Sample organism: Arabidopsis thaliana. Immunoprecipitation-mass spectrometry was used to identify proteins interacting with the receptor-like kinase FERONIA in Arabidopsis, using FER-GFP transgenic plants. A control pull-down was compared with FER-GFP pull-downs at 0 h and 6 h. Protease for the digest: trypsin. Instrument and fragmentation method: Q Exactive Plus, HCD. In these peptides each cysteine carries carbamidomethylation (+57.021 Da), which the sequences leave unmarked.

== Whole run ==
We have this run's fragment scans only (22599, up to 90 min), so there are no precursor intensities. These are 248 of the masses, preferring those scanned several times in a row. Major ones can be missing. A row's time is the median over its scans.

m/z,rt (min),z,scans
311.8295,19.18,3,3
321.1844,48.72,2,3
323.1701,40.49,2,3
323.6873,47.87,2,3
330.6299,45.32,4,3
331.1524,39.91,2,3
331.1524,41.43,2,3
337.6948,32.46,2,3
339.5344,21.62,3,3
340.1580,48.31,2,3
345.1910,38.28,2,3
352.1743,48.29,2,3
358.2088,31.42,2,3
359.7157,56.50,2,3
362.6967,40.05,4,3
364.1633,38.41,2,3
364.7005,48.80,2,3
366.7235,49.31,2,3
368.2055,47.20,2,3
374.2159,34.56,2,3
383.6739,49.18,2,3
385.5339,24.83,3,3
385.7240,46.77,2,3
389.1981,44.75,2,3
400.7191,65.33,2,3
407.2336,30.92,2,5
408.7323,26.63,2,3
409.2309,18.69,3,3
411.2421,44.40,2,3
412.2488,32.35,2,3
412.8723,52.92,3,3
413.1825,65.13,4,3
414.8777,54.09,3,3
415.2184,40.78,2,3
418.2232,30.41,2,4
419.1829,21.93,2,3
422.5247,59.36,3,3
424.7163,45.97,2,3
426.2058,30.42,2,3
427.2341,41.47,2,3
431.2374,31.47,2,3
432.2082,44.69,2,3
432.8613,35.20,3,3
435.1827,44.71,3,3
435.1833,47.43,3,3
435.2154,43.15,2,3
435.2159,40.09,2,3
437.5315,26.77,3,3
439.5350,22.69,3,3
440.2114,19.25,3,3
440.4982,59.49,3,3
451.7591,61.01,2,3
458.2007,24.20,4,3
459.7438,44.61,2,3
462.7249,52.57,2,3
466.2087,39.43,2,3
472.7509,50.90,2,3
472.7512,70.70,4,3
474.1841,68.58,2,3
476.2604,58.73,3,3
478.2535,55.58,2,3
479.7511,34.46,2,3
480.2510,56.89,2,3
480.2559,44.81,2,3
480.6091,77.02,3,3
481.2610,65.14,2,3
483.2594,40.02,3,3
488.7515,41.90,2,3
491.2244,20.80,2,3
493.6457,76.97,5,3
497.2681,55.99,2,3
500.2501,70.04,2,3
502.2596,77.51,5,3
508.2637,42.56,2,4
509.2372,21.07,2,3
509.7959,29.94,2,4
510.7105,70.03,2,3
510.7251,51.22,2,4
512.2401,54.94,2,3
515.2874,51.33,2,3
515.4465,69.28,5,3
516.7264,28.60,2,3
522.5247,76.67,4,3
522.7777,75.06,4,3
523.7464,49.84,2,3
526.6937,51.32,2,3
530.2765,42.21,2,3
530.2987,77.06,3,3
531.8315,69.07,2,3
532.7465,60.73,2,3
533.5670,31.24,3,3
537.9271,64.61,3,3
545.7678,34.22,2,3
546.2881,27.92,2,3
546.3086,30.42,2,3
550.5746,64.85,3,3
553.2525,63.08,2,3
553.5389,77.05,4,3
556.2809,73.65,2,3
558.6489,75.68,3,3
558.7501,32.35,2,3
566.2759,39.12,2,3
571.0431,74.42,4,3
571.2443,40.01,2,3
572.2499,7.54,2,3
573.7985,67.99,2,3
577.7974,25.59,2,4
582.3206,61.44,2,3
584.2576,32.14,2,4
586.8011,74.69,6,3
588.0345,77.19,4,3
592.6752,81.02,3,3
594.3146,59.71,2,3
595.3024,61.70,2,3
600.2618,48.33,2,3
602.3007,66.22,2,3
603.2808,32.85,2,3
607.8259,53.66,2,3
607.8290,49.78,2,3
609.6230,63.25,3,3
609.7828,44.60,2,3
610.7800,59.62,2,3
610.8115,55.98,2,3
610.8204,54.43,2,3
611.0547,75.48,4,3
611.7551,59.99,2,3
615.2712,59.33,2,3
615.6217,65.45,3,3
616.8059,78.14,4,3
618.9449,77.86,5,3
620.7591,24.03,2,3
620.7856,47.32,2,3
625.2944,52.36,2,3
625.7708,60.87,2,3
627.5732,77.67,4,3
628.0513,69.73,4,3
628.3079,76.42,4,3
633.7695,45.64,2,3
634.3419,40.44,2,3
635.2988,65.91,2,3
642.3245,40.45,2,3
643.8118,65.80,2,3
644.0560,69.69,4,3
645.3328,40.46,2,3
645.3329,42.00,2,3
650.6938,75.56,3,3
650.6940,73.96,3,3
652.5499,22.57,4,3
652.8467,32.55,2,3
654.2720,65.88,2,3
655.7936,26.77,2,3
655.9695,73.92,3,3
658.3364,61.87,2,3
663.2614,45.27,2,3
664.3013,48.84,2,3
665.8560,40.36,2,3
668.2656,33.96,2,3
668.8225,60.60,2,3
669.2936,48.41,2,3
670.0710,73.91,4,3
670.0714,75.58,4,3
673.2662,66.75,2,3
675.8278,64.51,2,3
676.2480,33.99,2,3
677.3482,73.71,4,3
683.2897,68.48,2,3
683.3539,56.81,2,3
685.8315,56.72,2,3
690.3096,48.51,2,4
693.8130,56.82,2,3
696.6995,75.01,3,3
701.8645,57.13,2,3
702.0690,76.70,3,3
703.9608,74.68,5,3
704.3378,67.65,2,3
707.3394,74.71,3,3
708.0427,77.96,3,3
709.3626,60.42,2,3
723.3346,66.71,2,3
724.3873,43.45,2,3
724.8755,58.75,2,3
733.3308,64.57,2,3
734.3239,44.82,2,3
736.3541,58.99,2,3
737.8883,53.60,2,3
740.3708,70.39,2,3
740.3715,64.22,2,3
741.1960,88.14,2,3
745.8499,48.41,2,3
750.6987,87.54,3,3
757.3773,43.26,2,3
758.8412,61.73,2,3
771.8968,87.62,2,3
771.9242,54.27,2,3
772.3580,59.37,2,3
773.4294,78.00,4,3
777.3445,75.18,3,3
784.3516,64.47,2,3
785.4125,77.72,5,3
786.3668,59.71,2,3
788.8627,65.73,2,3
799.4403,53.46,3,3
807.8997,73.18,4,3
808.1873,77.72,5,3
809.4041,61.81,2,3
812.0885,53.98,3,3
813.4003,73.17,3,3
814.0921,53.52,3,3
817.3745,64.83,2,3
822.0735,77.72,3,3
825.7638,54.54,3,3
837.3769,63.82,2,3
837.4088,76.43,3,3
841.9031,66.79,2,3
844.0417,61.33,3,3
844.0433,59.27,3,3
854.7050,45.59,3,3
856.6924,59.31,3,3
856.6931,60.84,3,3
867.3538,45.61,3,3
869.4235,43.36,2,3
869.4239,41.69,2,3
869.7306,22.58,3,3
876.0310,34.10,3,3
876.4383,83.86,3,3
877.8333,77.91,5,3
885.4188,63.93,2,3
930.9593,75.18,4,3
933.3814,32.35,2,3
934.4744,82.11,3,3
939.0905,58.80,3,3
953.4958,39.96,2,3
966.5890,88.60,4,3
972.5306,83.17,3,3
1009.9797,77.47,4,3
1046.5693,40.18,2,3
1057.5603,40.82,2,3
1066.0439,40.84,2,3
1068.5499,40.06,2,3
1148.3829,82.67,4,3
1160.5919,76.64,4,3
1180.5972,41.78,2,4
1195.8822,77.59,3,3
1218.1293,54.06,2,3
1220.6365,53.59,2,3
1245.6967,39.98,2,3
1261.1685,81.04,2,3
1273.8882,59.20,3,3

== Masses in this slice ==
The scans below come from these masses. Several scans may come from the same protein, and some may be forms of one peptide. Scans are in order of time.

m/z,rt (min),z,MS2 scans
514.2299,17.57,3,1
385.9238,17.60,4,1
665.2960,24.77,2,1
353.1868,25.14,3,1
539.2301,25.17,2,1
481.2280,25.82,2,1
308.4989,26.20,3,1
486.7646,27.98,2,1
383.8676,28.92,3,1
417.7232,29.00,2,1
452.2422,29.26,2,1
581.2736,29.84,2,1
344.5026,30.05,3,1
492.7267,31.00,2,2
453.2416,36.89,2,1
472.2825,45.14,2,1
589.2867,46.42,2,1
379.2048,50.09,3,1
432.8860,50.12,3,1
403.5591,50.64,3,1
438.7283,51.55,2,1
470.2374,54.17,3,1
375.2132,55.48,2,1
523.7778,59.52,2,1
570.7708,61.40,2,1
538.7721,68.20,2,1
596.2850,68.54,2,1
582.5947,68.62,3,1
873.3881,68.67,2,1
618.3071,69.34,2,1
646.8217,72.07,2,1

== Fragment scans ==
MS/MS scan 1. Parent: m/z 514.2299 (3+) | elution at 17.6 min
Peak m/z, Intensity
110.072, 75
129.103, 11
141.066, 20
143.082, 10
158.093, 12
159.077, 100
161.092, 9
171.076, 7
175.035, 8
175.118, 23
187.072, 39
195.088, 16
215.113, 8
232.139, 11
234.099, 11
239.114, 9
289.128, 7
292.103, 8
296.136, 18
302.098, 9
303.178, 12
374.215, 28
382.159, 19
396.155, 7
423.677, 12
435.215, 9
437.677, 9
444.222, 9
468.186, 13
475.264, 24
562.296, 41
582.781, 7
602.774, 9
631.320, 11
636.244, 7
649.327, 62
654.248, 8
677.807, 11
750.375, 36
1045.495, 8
Ions assigned:
110.072,Imm-H
143.082,internal AA
158.093,y1-NH3
159.077,a2
175.118,y1
187.072,b2
195.088,internal GH
215.113,y2-NH3
232.139,y2
239.114,internal TH
296.136,internal HGT
302.098,b3
303.178,y3
374.215,y4
396.155,b8^2
435.215,y9-H2O^2
437.677,b9-H2O^2
444.222,y9^2
475.264,y5
562.296,y6
582.781,y12-H2O^2
631.320,y7-H2O
636.244,b7-H2O
649.327,y7
654.248,b7
677.807,y14^2
750.375,y8
1045.495,y11
First choice: DADGHGTHTSSTAAGR [99%]
Protein: Subtilisin-like protease SBT1.6 (SBT1.6, O49607)

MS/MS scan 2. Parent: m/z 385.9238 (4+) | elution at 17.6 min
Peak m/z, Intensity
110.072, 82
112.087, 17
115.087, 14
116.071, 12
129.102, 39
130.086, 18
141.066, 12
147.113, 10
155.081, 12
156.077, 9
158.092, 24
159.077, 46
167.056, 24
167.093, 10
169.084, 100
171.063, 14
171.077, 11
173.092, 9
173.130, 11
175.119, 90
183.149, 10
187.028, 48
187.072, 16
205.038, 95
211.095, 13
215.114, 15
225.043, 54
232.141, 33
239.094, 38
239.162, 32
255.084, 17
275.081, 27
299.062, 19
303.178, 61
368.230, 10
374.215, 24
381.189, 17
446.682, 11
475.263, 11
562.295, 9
The same neutral mass as scan 1, at another charge and at about the same time. Recurring here: scan 1's b2, y1, y2, y3, y4, y5 and y6.
Ions assigned:
110.072,Imm-H
112.087,Imm-R-NH3
158.092,y1-NH3
159.077,a2
175.119,y1
187.072,b2
215.114,y2-NH3
232.141,y2
303.178,y3
374.215,y4
446.682,b9^2
475.263,y5
562.295,y6
First choice: DADGHGTHTSSTAAGR [99%]
Protein: Subtilisin-like protease SBT1.6 (SBT1.6, O49607)

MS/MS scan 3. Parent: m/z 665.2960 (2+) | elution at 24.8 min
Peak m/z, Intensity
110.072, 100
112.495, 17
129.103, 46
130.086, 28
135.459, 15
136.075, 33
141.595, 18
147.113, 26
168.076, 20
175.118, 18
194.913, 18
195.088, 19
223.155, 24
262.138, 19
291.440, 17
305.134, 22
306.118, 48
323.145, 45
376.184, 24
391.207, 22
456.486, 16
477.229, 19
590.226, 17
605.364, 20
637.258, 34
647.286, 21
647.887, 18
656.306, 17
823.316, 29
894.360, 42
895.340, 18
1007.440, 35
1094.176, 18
Ions assigned:
110.072,Imm-H
129.103,y1-H2O
130.086,y1-NH3
147.113,y1
168.076,b2-H2O
195.088,internal GH
262.138,y2
305.134,b3-H2O
306.118,b3-NH3
323.145,b3
376.184,y3
477.229,y4
637.258,y5
823.316,y7
894.360,y8
1007.440,y9
First choice: QGHLAADCTNDK [99%]
Protein: F10A5.22 (Q9LQZ9)

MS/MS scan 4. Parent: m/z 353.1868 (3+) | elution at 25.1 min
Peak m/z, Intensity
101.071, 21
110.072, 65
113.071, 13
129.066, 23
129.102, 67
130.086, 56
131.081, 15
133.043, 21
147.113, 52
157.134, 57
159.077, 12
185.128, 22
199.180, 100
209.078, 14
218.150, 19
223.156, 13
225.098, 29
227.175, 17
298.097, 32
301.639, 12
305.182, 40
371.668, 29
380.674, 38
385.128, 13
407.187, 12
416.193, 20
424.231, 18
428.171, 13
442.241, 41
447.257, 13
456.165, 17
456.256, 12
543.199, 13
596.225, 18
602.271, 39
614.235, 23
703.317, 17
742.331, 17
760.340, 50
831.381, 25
Ions assigned:
101.071,internal AG-CO
110.072,Imm-H
129.066,internal AG
129.102,y1-H2O
130.086,y1-NH3
131.081,internal GT-CO
133.043,Imm-C(cam)
147.113,y1
157.134,internal LA-CO
159.077,internal GT
185.128,internal LA
199.180,a2
218.150,y2
225.098,internal HS
227.175,b2
298.097,internal CH
301.639,y5^2
305.182,y3
371.668,y7-H2O^2
380.674,y7^2
385.128,internal CHS
407.187,y8-H2O^2
416.193,y8^2
424.231,y4-H2O
442.241,y4
456.165,internal GTCH
602.271,y5
703.317,y6
742.331,y7-H2O
760.340,y7
831.381,y8
First choice: ILAGTCHSAK [99%]
Protein: Small ribosomal subunit protein uS17z (RPS11A, P16181) (or a close relative)

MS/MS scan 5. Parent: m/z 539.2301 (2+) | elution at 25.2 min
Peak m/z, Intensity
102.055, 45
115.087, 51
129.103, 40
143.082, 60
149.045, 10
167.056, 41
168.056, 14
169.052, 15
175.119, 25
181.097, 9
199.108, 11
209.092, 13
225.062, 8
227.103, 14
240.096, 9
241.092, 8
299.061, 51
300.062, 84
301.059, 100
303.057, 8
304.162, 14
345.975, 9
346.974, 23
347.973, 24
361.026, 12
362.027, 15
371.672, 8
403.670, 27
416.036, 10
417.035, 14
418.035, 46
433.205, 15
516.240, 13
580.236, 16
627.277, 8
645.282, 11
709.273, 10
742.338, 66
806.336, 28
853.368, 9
Ions assigned:
102.055,Imm-E
115.087,a2
143.082,b2
175.119,y1
304.162,y2
371.672,y6-CH4SO^2
403.670,y6^2
433.205,y3
516.240,y4-CH4SO
580.236,y4
645.282,y5-CH4SO
742.338,y6-CH4SO
806.336,y6
First choice: AAEPEM[Oxidation]EER [99%]
Protein: Cytochrome c1 1, heme protein, mitochondrial (CYC1-1, Q9LK29) (or a close relative)

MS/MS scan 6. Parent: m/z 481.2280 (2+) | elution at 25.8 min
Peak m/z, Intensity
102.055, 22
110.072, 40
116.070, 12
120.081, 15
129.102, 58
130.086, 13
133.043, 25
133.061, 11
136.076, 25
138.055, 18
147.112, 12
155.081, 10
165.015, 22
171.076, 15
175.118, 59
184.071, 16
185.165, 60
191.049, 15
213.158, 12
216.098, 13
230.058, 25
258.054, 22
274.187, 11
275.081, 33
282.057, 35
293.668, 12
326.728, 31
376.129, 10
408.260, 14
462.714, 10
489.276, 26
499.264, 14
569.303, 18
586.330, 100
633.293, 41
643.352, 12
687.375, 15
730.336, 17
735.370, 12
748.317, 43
Ions assigned:
133.043,a1
175.118,y1
258.054,b2-NH3
274.187,y2
275.081,b2
293.668,y5^2
376.129,b3
489.276,y4
569.303,y5-NH3
586.330,y5
687.375,y6
First choice: CNTPSQVR [99%]
Protein: Malate dehydrogenase, chloroplastic (At3g47520, Q9SN86)

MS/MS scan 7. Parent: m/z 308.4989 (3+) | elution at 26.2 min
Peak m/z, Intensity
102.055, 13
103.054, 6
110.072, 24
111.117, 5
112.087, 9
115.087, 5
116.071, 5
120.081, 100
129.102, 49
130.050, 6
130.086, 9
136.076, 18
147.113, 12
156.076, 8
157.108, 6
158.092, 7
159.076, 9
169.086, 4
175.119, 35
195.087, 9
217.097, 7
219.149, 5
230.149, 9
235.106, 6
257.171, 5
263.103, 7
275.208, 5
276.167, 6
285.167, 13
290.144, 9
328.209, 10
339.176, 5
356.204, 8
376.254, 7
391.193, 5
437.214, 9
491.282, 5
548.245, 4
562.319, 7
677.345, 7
Ions assigned:
120.081,Imm-F
129.102,y1-H2O
130.086,y1-NH3
147.113,y1
219.149,a2
275.208,y2
339.176,y6^2
376.254,y3
491.282,y4
562.319,y5
677.345,y6
First choice: VFDADTKK [99%]
Protein: 26S proteasome non-ATPase regulatory subunit 12 homolog A (RPN5A, Q9FIB6)

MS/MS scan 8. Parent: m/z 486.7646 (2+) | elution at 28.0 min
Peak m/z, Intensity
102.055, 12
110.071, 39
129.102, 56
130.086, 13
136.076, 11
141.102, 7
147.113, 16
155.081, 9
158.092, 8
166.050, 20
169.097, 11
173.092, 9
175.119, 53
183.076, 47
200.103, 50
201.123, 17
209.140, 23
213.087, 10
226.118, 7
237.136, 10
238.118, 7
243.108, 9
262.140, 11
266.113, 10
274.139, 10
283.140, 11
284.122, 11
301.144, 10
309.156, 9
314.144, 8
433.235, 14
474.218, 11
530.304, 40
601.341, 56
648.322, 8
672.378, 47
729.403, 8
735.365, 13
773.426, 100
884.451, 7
Ions assigned:
155.081,internal TA-H2O
158.092,y1-NH3
173.092,internal TA
175.119,y1
183.076,b2-NH3
200.103,b2
243.108,internal AGN
283.140,b3-H2O
284.122,b3-NH3
314.144,internal AAGN
530.304,y5
601.341,y6
672.378,y7
773.426,y8
884.451,y9-NH3
First choice: AQTAAGNAIR [99%]
Protein: Small ribosomal subunit protein uS11c (rps11, P56802)

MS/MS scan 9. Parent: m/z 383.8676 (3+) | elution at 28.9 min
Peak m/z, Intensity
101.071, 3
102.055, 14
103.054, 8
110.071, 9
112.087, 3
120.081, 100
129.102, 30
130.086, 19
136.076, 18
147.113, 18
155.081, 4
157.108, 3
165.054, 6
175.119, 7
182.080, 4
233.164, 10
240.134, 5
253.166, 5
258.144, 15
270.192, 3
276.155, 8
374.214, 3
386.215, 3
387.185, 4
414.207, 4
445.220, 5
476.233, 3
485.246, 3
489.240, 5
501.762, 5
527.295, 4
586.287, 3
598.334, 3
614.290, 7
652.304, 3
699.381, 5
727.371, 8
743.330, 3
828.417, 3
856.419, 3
Ions assigned:
101.071,Imm-Q
102.055,Imm-E
112.087,Imm-R-NH3
120.081,Imm-F
129.102,y1-H2O
130.086,y1-NH3
147.113,y1
233.164,a2
258.144,y2-H2O
270.192,internal IR
276.155,y2
387.185,y3-H2O
414.207,internal RQE
445.220,y7^2
476.233,y4
485.246,internal RQEA
501.762,y8^2
527.295,internal IRQE
First choice: FIRQEAEEK [99%]
Protein: V-type proton ATPase subunit E1 (VHA-E1, Q39258) (or a close relative)

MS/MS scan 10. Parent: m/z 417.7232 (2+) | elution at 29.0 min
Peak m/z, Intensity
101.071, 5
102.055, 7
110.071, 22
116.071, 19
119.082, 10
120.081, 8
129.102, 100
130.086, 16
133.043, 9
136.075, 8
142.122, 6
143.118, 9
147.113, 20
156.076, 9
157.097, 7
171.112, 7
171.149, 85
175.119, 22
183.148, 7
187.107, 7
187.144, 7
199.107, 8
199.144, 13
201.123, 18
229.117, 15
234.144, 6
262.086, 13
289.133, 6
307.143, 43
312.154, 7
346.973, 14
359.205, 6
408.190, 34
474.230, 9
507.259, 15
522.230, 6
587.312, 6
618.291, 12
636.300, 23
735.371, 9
Ions assigned:
102.055,Imm-E
129.102,y1-H2O
130.086,y1-NH3
133.043,Imm-C(cam)
147.113,y1
171.149,a2
199.144,b2
201.123,internal VT
229.117,internal VE
262.086,internal TC
289.133,y2-H2O
307.143,y2
408.190,y3
507.259,y4
618.291,y5-H2O
636.300,y5
735.371,y6
First choice: VVEVTCK [99%]
Protein: Proline-rich extensin-like family protein (AXX17_At2g40630, A0A178VNN8)

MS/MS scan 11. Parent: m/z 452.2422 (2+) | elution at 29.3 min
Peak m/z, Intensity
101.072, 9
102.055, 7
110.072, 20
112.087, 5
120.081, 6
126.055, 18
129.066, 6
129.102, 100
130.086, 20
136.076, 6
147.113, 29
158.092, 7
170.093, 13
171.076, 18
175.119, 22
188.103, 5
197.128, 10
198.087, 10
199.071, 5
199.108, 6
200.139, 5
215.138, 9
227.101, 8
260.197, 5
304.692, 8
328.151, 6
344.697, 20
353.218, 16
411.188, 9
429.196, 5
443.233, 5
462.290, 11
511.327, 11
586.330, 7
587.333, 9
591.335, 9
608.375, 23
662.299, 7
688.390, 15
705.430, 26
Ions assigned:
101.072,a1
102.055,Imm-E
129.102,y1-H2O
130.086,y1-NH3
147.113,y1
188.103,a2
198.087,b2-H2O
199.071,b2-NH3
260.197,y2
328.151,internal PET
344.697,y6^2
429.196,internal PETT
443.233,p-H2O^2
462.290,y4
591.335,y5
688.390,y6
First choice: QSPETTIK [99%]
Protein: Mitochondrial import receptor subunit TOM40-1 (TOM40-1, Q9LHE5)

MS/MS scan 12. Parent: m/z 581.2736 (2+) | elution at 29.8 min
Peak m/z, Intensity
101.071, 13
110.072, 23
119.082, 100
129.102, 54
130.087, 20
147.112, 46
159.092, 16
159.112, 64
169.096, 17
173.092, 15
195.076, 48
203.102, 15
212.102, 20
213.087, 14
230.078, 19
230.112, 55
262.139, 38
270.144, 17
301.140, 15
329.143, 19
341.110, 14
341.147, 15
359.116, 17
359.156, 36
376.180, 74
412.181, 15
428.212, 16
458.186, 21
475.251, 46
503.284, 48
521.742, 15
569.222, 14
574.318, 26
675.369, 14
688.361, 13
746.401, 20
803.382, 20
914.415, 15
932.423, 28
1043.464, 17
Ions assigned:
101.071,Imm-Q
129.102,y1-H2O
130.087,y1-NH3
147.112,y1
212.102,b2-H2O
213.087,b2-NH3
230.078,internal DN
230.112,b2
262.139,y2
329.143,internal DNV
341.110,internal EDN-H2O
341.147,b3-H2O
359.116,internal EDN
359.156,b3
376.180,y3
428.212,internal DNVV
458.186,internal EDNV
475.251,y4
521.742,y9-H2O^2
574.318,y5
688.361,y6
803.382,y7
914.415,y8-H2O
932.423,y8
1043.464,y9-NH3
First choice: TQEDNVVNDK [99%]
Protein: At1g13730 (At1g13730, Q9LMX6)

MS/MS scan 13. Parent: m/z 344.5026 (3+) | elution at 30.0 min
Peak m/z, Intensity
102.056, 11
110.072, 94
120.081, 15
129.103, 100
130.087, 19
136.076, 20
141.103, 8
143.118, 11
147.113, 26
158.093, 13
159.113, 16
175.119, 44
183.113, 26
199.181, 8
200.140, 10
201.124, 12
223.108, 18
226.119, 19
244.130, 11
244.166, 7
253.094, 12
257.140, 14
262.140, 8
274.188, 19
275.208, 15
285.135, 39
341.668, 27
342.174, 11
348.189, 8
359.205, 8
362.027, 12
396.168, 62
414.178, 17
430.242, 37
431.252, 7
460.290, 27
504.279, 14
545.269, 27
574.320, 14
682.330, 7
Ions assigned:
110.072,Imm-H
136.076,Imm-Y
158.093,y1-NH3
159.113,a2
175.119,y1
341.668,y6^2
359.205,y3
430.242,y4
545.269,y5
682.330,y6
First choice: VSYHDAPSR [99%]
Protein: F10A5.22 (Q9LQZ9)

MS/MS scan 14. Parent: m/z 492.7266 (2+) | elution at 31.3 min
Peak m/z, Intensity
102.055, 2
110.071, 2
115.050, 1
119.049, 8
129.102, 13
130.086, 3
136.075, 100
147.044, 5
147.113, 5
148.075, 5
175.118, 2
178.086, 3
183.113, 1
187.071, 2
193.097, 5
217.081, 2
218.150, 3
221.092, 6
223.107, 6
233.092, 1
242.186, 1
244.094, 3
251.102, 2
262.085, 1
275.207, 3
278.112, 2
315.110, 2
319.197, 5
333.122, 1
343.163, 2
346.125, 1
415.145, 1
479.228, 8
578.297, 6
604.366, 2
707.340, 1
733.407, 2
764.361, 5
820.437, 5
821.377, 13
Ions assigned:
102.055,Imm-E
115.050,internal GG
129.102,y1-H2O
130.086,y1-NH3
136.075,Imm-Y
147.113,y1
187.071,internal GE
193.097,a2
218.150,y2
221.092,b2
244.094,internal GGE
262.085,internal CT
278.112,b3
315.110,internal CTA-H2O
319.197,y3
333.122,internal CTA
343.163,internal GGEV
479.228,y4
578.297,y5
707.340,y6
764.361,y7
821.377,y8
First choice: YGGEVCTAK [99%]
Protein: Proline-rich extensin-like family protein (AXX17_At2g40630, A0A178VNN8)

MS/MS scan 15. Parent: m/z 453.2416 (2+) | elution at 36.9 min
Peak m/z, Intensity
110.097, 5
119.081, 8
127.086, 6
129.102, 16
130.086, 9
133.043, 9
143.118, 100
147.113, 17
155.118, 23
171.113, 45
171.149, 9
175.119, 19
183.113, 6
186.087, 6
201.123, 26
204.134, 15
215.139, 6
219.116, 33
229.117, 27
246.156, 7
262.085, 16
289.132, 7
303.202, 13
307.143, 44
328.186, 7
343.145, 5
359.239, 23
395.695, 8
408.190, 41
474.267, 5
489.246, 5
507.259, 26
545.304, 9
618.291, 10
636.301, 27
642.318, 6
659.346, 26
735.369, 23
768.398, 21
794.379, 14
Relative to scan 10, the neutral mass is about 71.04 Da heavier. Shared peaks include that scan's y1, y2, y3, y4, y5 and y6.
Ions assigned:
129.102,y1-H2O
130.086,y1-NH3
133.043,Imm-C(cam)
143.118,a2
147.113,y1
171.113,b2
183.113,internal VT-H2O
201.123,internal VT
229.117,internal VE
262.085,internal TC
289.132,y2-H2O
307.143,y2
328.186,internal VVE
408.190,y3
489.246,y4-H2O
507.259,y4
618.291,y5-H2O
636.301,y5
735.369,y6
First choice: AVVEVTCK [99%]
Protein: Proline-rich extensin-like family protein (AXX17_At2g40630, A0A178VNN8)

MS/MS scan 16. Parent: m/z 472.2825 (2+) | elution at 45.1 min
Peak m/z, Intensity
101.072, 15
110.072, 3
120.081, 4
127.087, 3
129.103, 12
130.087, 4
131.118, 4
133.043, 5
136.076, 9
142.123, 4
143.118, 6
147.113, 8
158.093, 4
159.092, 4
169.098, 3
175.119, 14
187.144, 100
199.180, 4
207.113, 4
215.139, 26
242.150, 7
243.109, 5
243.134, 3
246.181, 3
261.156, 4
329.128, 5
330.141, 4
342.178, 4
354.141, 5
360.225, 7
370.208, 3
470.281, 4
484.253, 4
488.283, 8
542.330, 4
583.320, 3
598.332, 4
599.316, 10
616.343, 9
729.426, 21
Ions assigned:
101.072,Imm-Q
129.103,y1-H2O
130.087,y1-NH3
147.113,y1
187.144,a2
215.139,b2
242.150,internal LQ
243.109,internal QN
246.181,y2
342.178,internal QNV
360.225,y3
370.208,internal LQQ
484.253,internal LQQN
488.283,y4
599.316,y5-NH3
616.343,y5
729.426,y6
First choice: TLLQQNVK [99%]
Protein: Glutamine synthetase, chloroplastic/mitochondrial (GLN2, Q43127)

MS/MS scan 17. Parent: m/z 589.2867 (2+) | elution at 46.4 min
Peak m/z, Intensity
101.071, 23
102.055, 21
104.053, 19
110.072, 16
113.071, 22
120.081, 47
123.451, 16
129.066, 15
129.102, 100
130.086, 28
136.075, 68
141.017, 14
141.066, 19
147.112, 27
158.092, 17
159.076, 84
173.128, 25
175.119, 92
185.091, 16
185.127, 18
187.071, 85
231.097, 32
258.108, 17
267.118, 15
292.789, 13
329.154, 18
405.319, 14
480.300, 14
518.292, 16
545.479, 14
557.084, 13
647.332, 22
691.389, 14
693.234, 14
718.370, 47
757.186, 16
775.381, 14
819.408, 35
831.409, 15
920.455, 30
Ions assigned:
102.055,Imm-E
158.092,y1-NH3
159.076,a2
175.119,y1
187.071,b2
258.108,b3
518.292,y4
647.332,y5
718.370,y6
819.408,y7
920.455,y8
First choice: DAATTAEITER [95%]
Protein: T1N15.7 (Q9LP79)

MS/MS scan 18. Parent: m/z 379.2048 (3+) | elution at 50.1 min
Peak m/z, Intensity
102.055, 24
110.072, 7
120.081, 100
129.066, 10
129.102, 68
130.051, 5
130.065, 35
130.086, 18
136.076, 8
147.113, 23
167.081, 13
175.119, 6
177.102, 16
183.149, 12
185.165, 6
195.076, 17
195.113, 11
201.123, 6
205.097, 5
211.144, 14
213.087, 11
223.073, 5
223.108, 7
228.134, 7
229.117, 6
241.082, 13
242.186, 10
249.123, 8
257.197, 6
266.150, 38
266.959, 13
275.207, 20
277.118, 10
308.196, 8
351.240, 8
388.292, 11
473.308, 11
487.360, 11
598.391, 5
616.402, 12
Ions assigned:
102.055,a1
120.081,Imm-F
129.102,y1-H2O
130.086,y1-NH3
147.113,y1
241.082,b2-H2O
257.197,y2-H2O
275.207,y2
388.292,y3
487.360,y4
598.391,y5-H2O
616.402,y5
First choice: EEGGFEVIKK [99%]
Protein: Glutamine synthetase, chloroplastic/mitochondrial (GLN2, Q43127)

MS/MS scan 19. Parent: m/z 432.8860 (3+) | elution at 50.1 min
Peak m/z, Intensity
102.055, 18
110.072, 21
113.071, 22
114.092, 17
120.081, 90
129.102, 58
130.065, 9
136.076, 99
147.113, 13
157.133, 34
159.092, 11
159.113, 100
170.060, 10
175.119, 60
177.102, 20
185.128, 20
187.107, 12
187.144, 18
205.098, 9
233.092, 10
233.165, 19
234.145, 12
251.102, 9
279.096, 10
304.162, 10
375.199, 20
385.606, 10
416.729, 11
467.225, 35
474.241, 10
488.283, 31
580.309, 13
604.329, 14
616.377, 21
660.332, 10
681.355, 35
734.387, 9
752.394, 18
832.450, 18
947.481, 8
Ions assigned:
102.055,Imm-E
136.076,Imm-Y
157.133,internal LA-CO
159.113,a2
175.119,y1
185.128,internal LA
187.107,b2
251.102,internal YD-CO
279.096,internal YD
304.162,y2
375.199,y3
416.729,y7^2
474.241,y8^2
488.283,y4
616.377,y5
832.450,y7
947.481,y8
First choice: SVYDSEKLAER [99%]
Protein: Chaperonin 60 subunit alpha 1, chloroplastic (CPN60A1, P21238)

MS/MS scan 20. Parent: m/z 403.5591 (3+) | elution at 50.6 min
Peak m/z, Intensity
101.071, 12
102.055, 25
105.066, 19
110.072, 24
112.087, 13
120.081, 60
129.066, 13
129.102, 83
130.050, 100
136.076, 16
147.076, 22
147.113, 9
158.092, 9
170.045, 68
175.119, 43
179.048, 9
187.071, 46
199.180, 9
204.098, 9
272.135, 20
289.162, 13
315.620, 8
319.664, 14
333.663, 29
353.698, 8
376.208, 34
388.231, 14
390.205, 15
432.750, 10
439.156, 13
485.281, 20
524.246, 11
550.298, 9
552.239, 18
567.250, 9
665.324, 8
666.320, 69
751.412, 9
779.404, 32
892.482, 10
Ions assigned:
101.071,Imm-Q
102.055,Imm-E
110.072,Imm-H
129.066,y1-H2O
130.050,y1-NH3
147.076,y1
187.071,y2-NH3
204.098,y2
333.663,b6^2
390.205,b7^2
439.156,internal EGDH
666.320,b6
751.412,a7
779.404,b7
892.482,b8
First choice: VKEGDHIIIGQ [50%] / VKEGDHLIIGQ [50%]
The I/L forms fit the peaks equally well.
Protein: Small ribosomal subunit protein uS17z (RPS11A, P16181)

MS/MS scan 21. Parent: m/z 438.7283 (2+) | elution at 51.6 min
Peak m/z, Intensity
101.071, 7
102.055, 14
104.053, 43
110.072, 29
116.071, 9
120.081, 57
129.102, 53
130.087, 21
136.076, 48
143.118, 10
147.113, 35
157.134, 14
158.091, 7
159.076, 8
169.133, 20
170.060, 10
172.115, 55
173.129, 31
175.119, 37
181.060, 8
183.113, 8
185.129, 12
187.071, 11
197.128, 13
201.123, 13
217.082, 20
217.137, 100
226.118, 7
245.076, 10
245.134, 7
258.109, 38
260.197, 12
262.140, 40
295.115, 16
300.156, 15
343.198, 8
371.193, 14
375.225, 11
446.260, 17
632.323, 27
Ions assigned:
104.053,Imm-M
129.102,y1-H2O
130.087,y1-NH3
147.113,y1
217.137,a2
245.134,b2
258.109,internal ADA
262.140,y2
300.156,internal IAD
371.193,internal IADA
375.225,y3
446.260,y4
632.323,y6
First choice: MIADAIDK [99%]
Protein: Chaperonin 60 subunit alpha 1, chloroplastic (CPN60A1, P21238)

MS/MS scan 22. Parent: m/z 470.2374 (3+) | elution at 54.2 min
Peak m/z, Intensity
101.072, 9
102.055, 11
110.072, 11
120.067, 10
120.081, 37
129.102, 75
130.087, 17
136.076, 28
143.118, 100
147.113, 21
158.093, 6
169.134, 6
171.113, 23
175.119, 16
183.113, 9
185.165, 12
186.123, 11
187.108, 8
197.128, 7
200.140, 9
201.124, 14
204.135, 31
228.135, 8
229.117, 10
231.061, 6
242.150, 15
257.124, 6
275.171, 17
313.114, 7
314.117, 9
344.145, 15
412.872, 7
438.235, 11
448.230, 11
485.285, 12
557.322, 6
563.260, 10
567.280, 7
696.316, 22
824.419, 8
Ions assigned:
102.055,Imm-E
129.102,y1-H2O
130.087,y1-NH3
136.076,Imm-Y
143.118,a2
147.113,y1
171.113,b2
186.123,y2-H2O
187.108,y2-NH3
200.140,internal AK
201.124,internal LD-CO
204.135,y2
229.117,internal LD
231.061,internal DD
275.171,y3
344.145,internal LDD
438.235,y4
448.230,y8^2
563.260,y10^2
567.280,y5
696.316,y6
824.419,y7
First choice: AVLDDAKEEYAGK [99%]
Protein: V-type proton ATPase subunit E1 (VHA-E1, Q39258)

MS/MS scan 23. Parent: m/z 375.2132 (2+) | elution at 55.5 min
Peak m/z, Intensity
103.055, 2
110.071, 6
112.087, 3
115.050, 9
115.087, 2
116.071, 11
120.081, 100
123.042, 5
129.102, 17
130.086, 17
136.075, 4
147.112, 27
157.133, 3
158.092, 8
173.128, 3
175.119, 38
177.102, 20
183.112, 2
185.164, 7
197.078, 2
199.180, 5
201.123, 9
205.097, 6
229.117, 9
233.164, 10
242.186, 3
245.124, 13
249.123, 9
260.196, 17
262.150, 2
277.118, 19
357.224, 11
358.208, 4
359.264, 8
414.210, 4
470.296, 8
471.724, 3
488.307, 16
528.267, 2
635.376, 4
Ions assigned:
115.050,b2
120.081,Imm-F
129.102,y1-H2O
130.086,y1-NH3
147.112,y1
177.102,internal GF-CO
201.123,internal EV-CO
205.097,internal GF
229.117,internal EV
242.186,y2-H2O
249.123,internal FE-CO
260.196,y2
277.118,internal FE
359.264,y3
470.296,y4-H2O
488.307,y4
635.376,y5
First choice: GGFEVIK [99%]
Protein: Glutamine synthetase, chloroplastic/mitochondrial (GLN2, Q43127)

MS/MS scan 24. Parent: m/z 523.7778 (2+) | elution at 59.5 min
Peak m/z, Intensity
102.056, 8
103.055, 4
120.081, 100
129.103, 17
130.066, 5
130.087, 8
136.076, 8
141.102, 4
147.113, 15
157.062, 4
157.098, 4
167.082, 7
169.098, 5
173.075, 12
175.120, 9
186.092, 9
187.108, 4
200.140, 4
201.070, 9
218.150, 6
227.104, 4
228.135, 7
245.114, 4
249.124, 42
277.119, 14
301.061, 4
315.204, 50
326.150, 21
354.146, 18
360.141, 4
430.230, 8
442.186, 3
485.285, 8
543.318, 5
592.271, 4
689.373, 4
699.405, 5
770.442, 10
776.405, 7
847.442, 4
Ions assigned:
102.056,Imm-E
120.081,Imm-F
129.103,y1-H2O
130.087,y1-NH3
141.102,internal PA-CO
147.113,y1
157.098,internal GV
169.098,internal PA
200.140,y2-H2O
218.150,y2
228.135,internal AGV
249.124,a2
277.119,b2
315.204,y3
430.230,y4
543.318,y5
699.405,y7
770.442,y8
First choice: FEAGVIDPAK [99%]
Protein: Chaperonin 60 subunit alpha 1, chloroplastic (CPN60A1, P21238)

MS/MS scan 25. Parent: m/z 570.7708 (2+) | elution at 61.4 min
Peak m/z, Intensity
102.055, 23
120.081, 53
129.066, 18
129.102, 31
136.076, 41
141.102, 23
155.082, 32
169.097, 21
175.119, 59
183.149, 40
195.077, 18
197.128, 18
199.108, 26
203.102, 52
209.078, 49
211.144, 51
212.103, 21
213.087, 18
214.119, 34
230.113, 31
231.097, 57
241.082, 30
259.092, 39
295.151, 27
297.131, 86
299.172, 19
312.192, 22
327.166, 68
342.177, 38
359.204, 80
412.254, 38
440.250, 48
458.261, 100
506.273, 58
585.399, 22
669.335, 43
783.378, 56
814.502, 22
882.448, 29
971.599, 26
Ions assigned:
102.055,a1
120.081,Imm-F
136.076,Imm-Y
175.119,y1
231.097,a2
241.082,b2-H2O
259.092,b2
342.177,y3-NH3
359.204,y3
506.273,y4
669.335,y5
783.378,y6
882.448,y7
First choice: EEVNYFPSR [99%]
Protein: Catalase-2 (CAT2, P25819) (or a close relative)

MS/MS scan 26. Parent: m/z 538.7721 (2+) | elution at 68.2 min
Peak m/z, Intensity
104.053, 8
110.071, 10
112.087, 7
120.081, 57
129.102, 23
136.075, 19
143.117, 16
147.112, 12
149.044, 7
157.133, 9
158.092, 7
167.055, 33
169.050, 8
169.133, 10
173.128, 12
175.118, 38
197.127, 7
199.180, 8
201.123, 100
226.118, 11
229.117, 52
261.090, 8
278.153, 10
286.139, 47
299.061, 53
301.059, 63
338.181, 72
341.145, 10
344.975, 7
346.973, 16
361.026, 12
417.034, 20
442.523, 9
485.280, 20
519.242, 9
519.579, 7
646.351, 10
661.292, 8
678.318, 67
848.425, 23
Ions assigned:
112.087,Imm-R-NH3
136.075,Imm-Y
158.092,y1-NH3
175.118,y1
201.123,a2
226.118,internal PQ
229.117,b2
286.139,b3
338.181,y2
341.145,internal PQD
661.292,y5-NH3
678.318,y5
848.425,y7
First choice: DIGIPQDYR [75%] / DLGIPQDYR [20%]
The I/L forms fit the peaks equally well.
Protein: Catalase-2 (CAT2, P25819) (or a close relative)

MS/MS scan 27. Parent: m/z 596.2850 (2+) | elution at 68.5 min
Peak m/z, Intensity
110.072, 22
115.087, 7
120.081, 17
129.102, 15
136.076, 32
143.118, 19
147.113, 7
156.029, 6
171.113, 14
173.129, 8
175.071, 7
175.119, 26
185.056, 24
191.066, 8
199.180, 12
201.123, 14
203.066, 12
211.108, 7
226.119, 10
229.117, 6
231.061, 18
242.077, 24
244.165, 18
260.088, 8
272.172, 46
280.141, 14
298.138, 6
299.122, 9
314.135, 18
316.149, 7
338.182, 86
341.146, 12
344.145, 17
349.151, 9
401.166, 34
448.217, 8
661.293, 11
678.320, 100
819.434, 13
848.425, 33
Ions assigned:
136.076,Imm-Y
143.118,internal IG-CO
171.113,internal IG
175.119,y1
201.123,internal DI-CO
203.066,a2
226.119,internal PQ
229.117,internal DI
231.061,b2
316.149,a3
338.182,y2
341.146,internal PQD
344.145,b3
401.166,b4
661.293,y5-NH3
678.320,y5
848.425,y7
First choice: DDIGIPQDYR [75%] / DDLGIPQDYR [20%]
The I/L forms fit the peaks equally well.
Protein: Catalase-2 (CAT2, P25819) (or a close relative)

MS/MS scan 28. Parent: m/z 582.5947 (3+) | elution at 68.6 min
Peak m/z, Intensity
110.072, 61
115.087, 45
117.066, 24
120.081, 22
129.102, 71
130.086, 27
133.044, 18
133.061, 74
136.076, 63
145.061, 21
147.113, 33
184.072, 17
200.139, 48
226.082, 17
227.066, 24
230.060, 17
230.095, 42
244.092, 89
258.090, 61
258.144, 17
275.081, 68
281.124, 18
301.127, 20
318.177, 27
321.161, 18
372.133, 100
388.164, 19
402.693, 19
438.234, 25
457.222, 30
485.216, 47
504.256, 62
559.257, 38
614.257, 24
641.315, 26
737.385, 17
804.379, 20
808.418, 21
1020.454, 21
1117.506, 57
Ions assigned:
110.072,Imm-H
117.066,a2
129.102,y1-H2O
130.086,y1-NH3
133.044,Imm-C(cam)
136.076,Imm-Y
145.061,b2
147.113,y1
318.177,y3
321.161,y5^2
372.133,internal PCN
388.164,internal CNI
402.693,y6^2
485.216,internal PCNI
504.256,y4
559.257,y9^2
614.257,internal PTDYH
641.315,y5
804.379,y6
1020.454,y8
1117.506,y9
First choice: GSPCNIPTDYHWGNK [99%]
Protein: Proline-rich extensin-like family protein (AXX17_At2g40630, A0A178VNN8)

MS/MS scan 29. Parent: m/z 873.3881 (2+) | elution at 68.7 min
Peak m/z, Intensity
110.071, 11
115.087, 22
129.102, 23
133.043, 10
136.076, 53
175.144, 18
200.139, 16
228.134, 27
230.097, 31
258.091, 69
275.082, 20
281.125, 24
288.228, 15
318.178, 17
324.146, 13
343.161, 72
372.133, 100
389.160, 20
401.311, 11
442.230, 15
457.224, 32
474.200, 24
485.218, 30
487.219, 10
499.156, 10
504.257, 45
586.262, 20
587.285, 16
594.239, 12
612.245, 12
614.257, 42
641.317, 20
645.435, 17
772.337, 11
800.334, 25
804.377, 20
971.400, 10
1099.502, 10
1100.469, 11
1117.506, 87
The same neutral mass as scan 28, in a different charge state and at about the same time. Recurring here: scan 28's y3, y4, y5, y6 and y9.
Ions assigned:
110.071,Imm-H
129.102,y1-H2O
133.043,Imm-C(cam)
136.076,Imm-Y
318.178,y3
372.133,internal PCN
485.218,internal PCNI
499.156,b5-NH3
504.257,y4
612.245,b6-NH3
614.257,internal PTDYH
641.317,y5
800.334,b14^2
804.377,y6
1099.502,y9-H2O
1100.469,y9-NH3
1117.506,y9
First choice: GSPCNIPTDYHWGNK [90%]
Protein: Proline-rich extensin-like family protein (AXX17_At2g40630, A0A178VNN8)

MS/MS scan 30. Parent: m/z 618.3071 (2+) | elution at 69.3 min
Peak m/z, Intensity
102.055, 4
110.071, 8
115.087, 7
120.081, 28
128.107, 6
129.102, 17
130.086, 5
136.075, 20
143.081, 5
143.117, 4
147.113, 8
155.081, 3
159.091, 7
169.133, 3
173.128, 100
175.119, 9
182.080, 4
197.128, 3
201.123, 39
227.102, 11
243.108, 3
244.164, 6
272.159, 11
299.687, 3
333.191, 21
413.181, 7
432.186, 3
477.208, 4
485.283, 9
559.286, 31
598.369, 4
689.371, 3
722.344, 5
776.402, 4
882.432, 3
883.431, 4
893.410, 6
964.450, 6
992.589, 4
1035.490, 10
Ions assigned:
102.055,Imm-E
115.087,internal AA-CO
129.102,y1-H2O
130.086,y1-NH3
136.075,Imm-Y
143.081,internal AA
147.113,y1
159.091,Imm-W
173.128,a2
201.123,b2
227.102,internal PE
243.108,internal AGN
244.164,a3
272.159,b3
333.191,y2
413.181,internal PEW
432.186,internal GNYP
559.286,y4
722.344,y5
893.410,y7
964.450,y8
1035.490,y9
First choice: SIAAGNYPEWK [99%]
Protein: Catalase-2 (CAT2, P25819)

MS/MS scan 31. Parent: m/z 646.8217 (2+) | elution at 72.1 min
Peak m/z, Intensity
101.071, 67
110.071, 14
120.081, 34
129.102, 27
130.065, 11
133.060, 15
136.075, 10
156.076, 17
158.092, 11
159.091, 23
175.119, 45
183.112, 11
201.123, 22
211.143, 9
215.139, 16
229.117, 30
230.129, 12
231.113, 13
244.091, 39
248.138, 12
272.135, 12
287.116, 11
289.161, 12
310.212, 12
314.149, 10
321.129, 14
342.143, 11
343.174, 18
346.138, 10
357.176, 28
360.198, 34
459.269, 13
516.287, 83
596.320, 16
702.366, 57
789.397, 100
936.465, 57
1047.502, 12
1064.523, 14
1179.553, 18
Ions assigned:
101.071,Imm-Q
120.081,Imm-F
158.092,y1-NH3
159.091,Imm-W
175.119,y1
201.123,a2
229.117,b2
244.091,internal DQ
272.135,y2-NH3
289.161,y2
343.174,y3-NH3
357.176,b3
360.198,y3
459.269,y4
516.287,y5
702.366,y6
789.397,y7
936.465,y8
1047.502,y9-NH3
1064.523,y9
1179.553,y10
First choice: IDQFSWGVANR [99%]
Protein: Glutamine synthetase, chloroplastic/mitochondrial (GLN2, Q43127)

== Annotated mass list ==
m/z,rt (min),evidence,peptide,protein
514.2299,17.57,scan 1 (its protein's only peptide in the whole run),DADGHGTHTSSTAAGR,SBT1.6 (rests on one peptide)
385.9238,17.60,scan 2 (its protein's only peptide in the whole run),DADGHGTHTSSTAAGR,SBT1.6 (rests on one peptide)
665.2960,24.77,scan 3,QGHLAADCTNDK,F10A5.22 (Q9LQZ9)
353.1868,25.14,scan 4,ILAGTCHSAK,RPS11A (or a close relative)
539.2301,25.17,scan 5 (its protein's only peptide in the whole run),AAEPEM[Oxidation]EER,CYC1-1 (or a close relative) (rests on one peptide)
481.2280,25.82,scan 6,CNTPSQVR,At3g47520
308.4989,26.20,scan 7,VFDADTKK,RPN5A
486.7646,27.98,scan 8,AQTAAGNAIR,rps11
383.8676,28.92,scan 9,FIRQEAEEK,VHA-E1 (or a close relative)
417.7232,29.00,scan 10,VVEVTCK,Proline-rich extensin-like family protein (A0A178VNN8)
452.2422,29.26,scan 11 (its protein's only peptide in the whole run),QSPETTIK,TOM40-1 (rests on one peptide)
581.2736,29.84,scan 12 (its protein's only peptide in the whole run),TQEDNVVNDK,At1g13730 (Q9LMX6) (rests on one peptide)
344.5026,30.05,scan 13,VSYHDAPSR,F10A5.22 (Q9LQZ9)
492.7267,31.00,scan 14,YGGEVCTAK,Proline-rich extensin-like family protein (A0A178VNN8)
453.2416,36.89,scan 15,AVVEVTCK,Proline-rich extensin-like family protein (A0A178VNN8)
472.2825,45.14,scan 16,TLLQQNVK,GLN2
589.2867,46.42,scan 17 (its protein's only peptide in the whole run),DAATTAEITER,T1N15.7 (Q9LP79) (rests on one peptide)
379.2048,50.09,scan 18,EEGGFEVIKK,GLN2
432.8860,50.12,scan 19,SVYDSEKLAER,CPN60A1
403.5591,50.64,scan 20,VKEGDHIIIGQ (I or L uncertain),RPS11A
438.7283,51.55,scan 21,MIADAIDK,CPN60A1
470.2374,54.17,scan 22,AVLDDAKEEYAGK,VHA-E1
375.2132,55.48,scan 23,GGFEVIK,GLN2
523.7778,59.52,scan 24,FEAGVIDPAK,CPN60A1
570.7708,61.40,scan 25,EEVNYFPSR,CAT2 (or a close relative)
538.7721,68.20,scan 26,DIGIPQDYR (I or L uncertain),CAT2 (or a close relative)
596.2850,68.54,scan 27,DDIGIPQDYR (I or L uncertain),CAT2 (or a close relative)
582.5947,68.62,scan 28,GSPCNIPTDYHWGNK,Proline-rich extensin-like family protein (A0A178VNN8)
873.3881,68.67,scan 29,GSPCNIPTDYHWGNK,Proline-rich extensin-like family protein (A0A178VNN8)
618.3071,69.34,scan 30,SIAAGNYPEWK,CAT2
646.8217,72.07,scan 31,IDQFSWGVANR,GLN2

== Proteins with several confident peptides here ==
- Scans 3 and 13: 2 peptides of F10A5.22 (Q9LQZ9). These scans cover residues 42-50 and 154-165 of its 265 residues.
- Scans 4 and 20: 2 peptides of Small ribosomal subunit protein uS17z (RPS11A, P16181). These scans cover residues 71-80 and 118-128 of its 160 residues. 1 of the peptides could also come from a close relative.
- Scans 9 and 22: 2 peptides of V-type proton ATPase subunit E1 (VHA-E1, Q39258). These scans cover residues 16-24 and 144-156 of its 230 residues. 1 of the peptides could also come from a close relative.
- Scans 10, 14, 15, 28 and 29: 4 peptides of Proline-rich extensin-like family protein (AXX17_At2g40630, A0A178VNN8). These scans cover residues 3-10, 40-48 and 55-69 of its 478 residues.
- Scans 16, 18, 23 and 31: 4 peptides of Glutamine synthetase, chloroplastic/mitochondrial (GLN2, Q43127). These scans cover residues 191-198, 317-326 and 359-369 of its 430 residues.
- Scans 19, 21 and 24: 3 peptides of Chaperonin 60 subunit alpha 1, chloroplastic (CPN60A1, P21238). These scans cover residues 205-212, 402-412 and 535-544 of its 586 residues.
- Scans 25, 26, 27 and 30: 4 peptides of Catalase-2 (CAT2, P25819). These scans cover residues 191-200, 258-268 and 388-396 of its 492 residues. 3 of the peptides could also come from a close relative.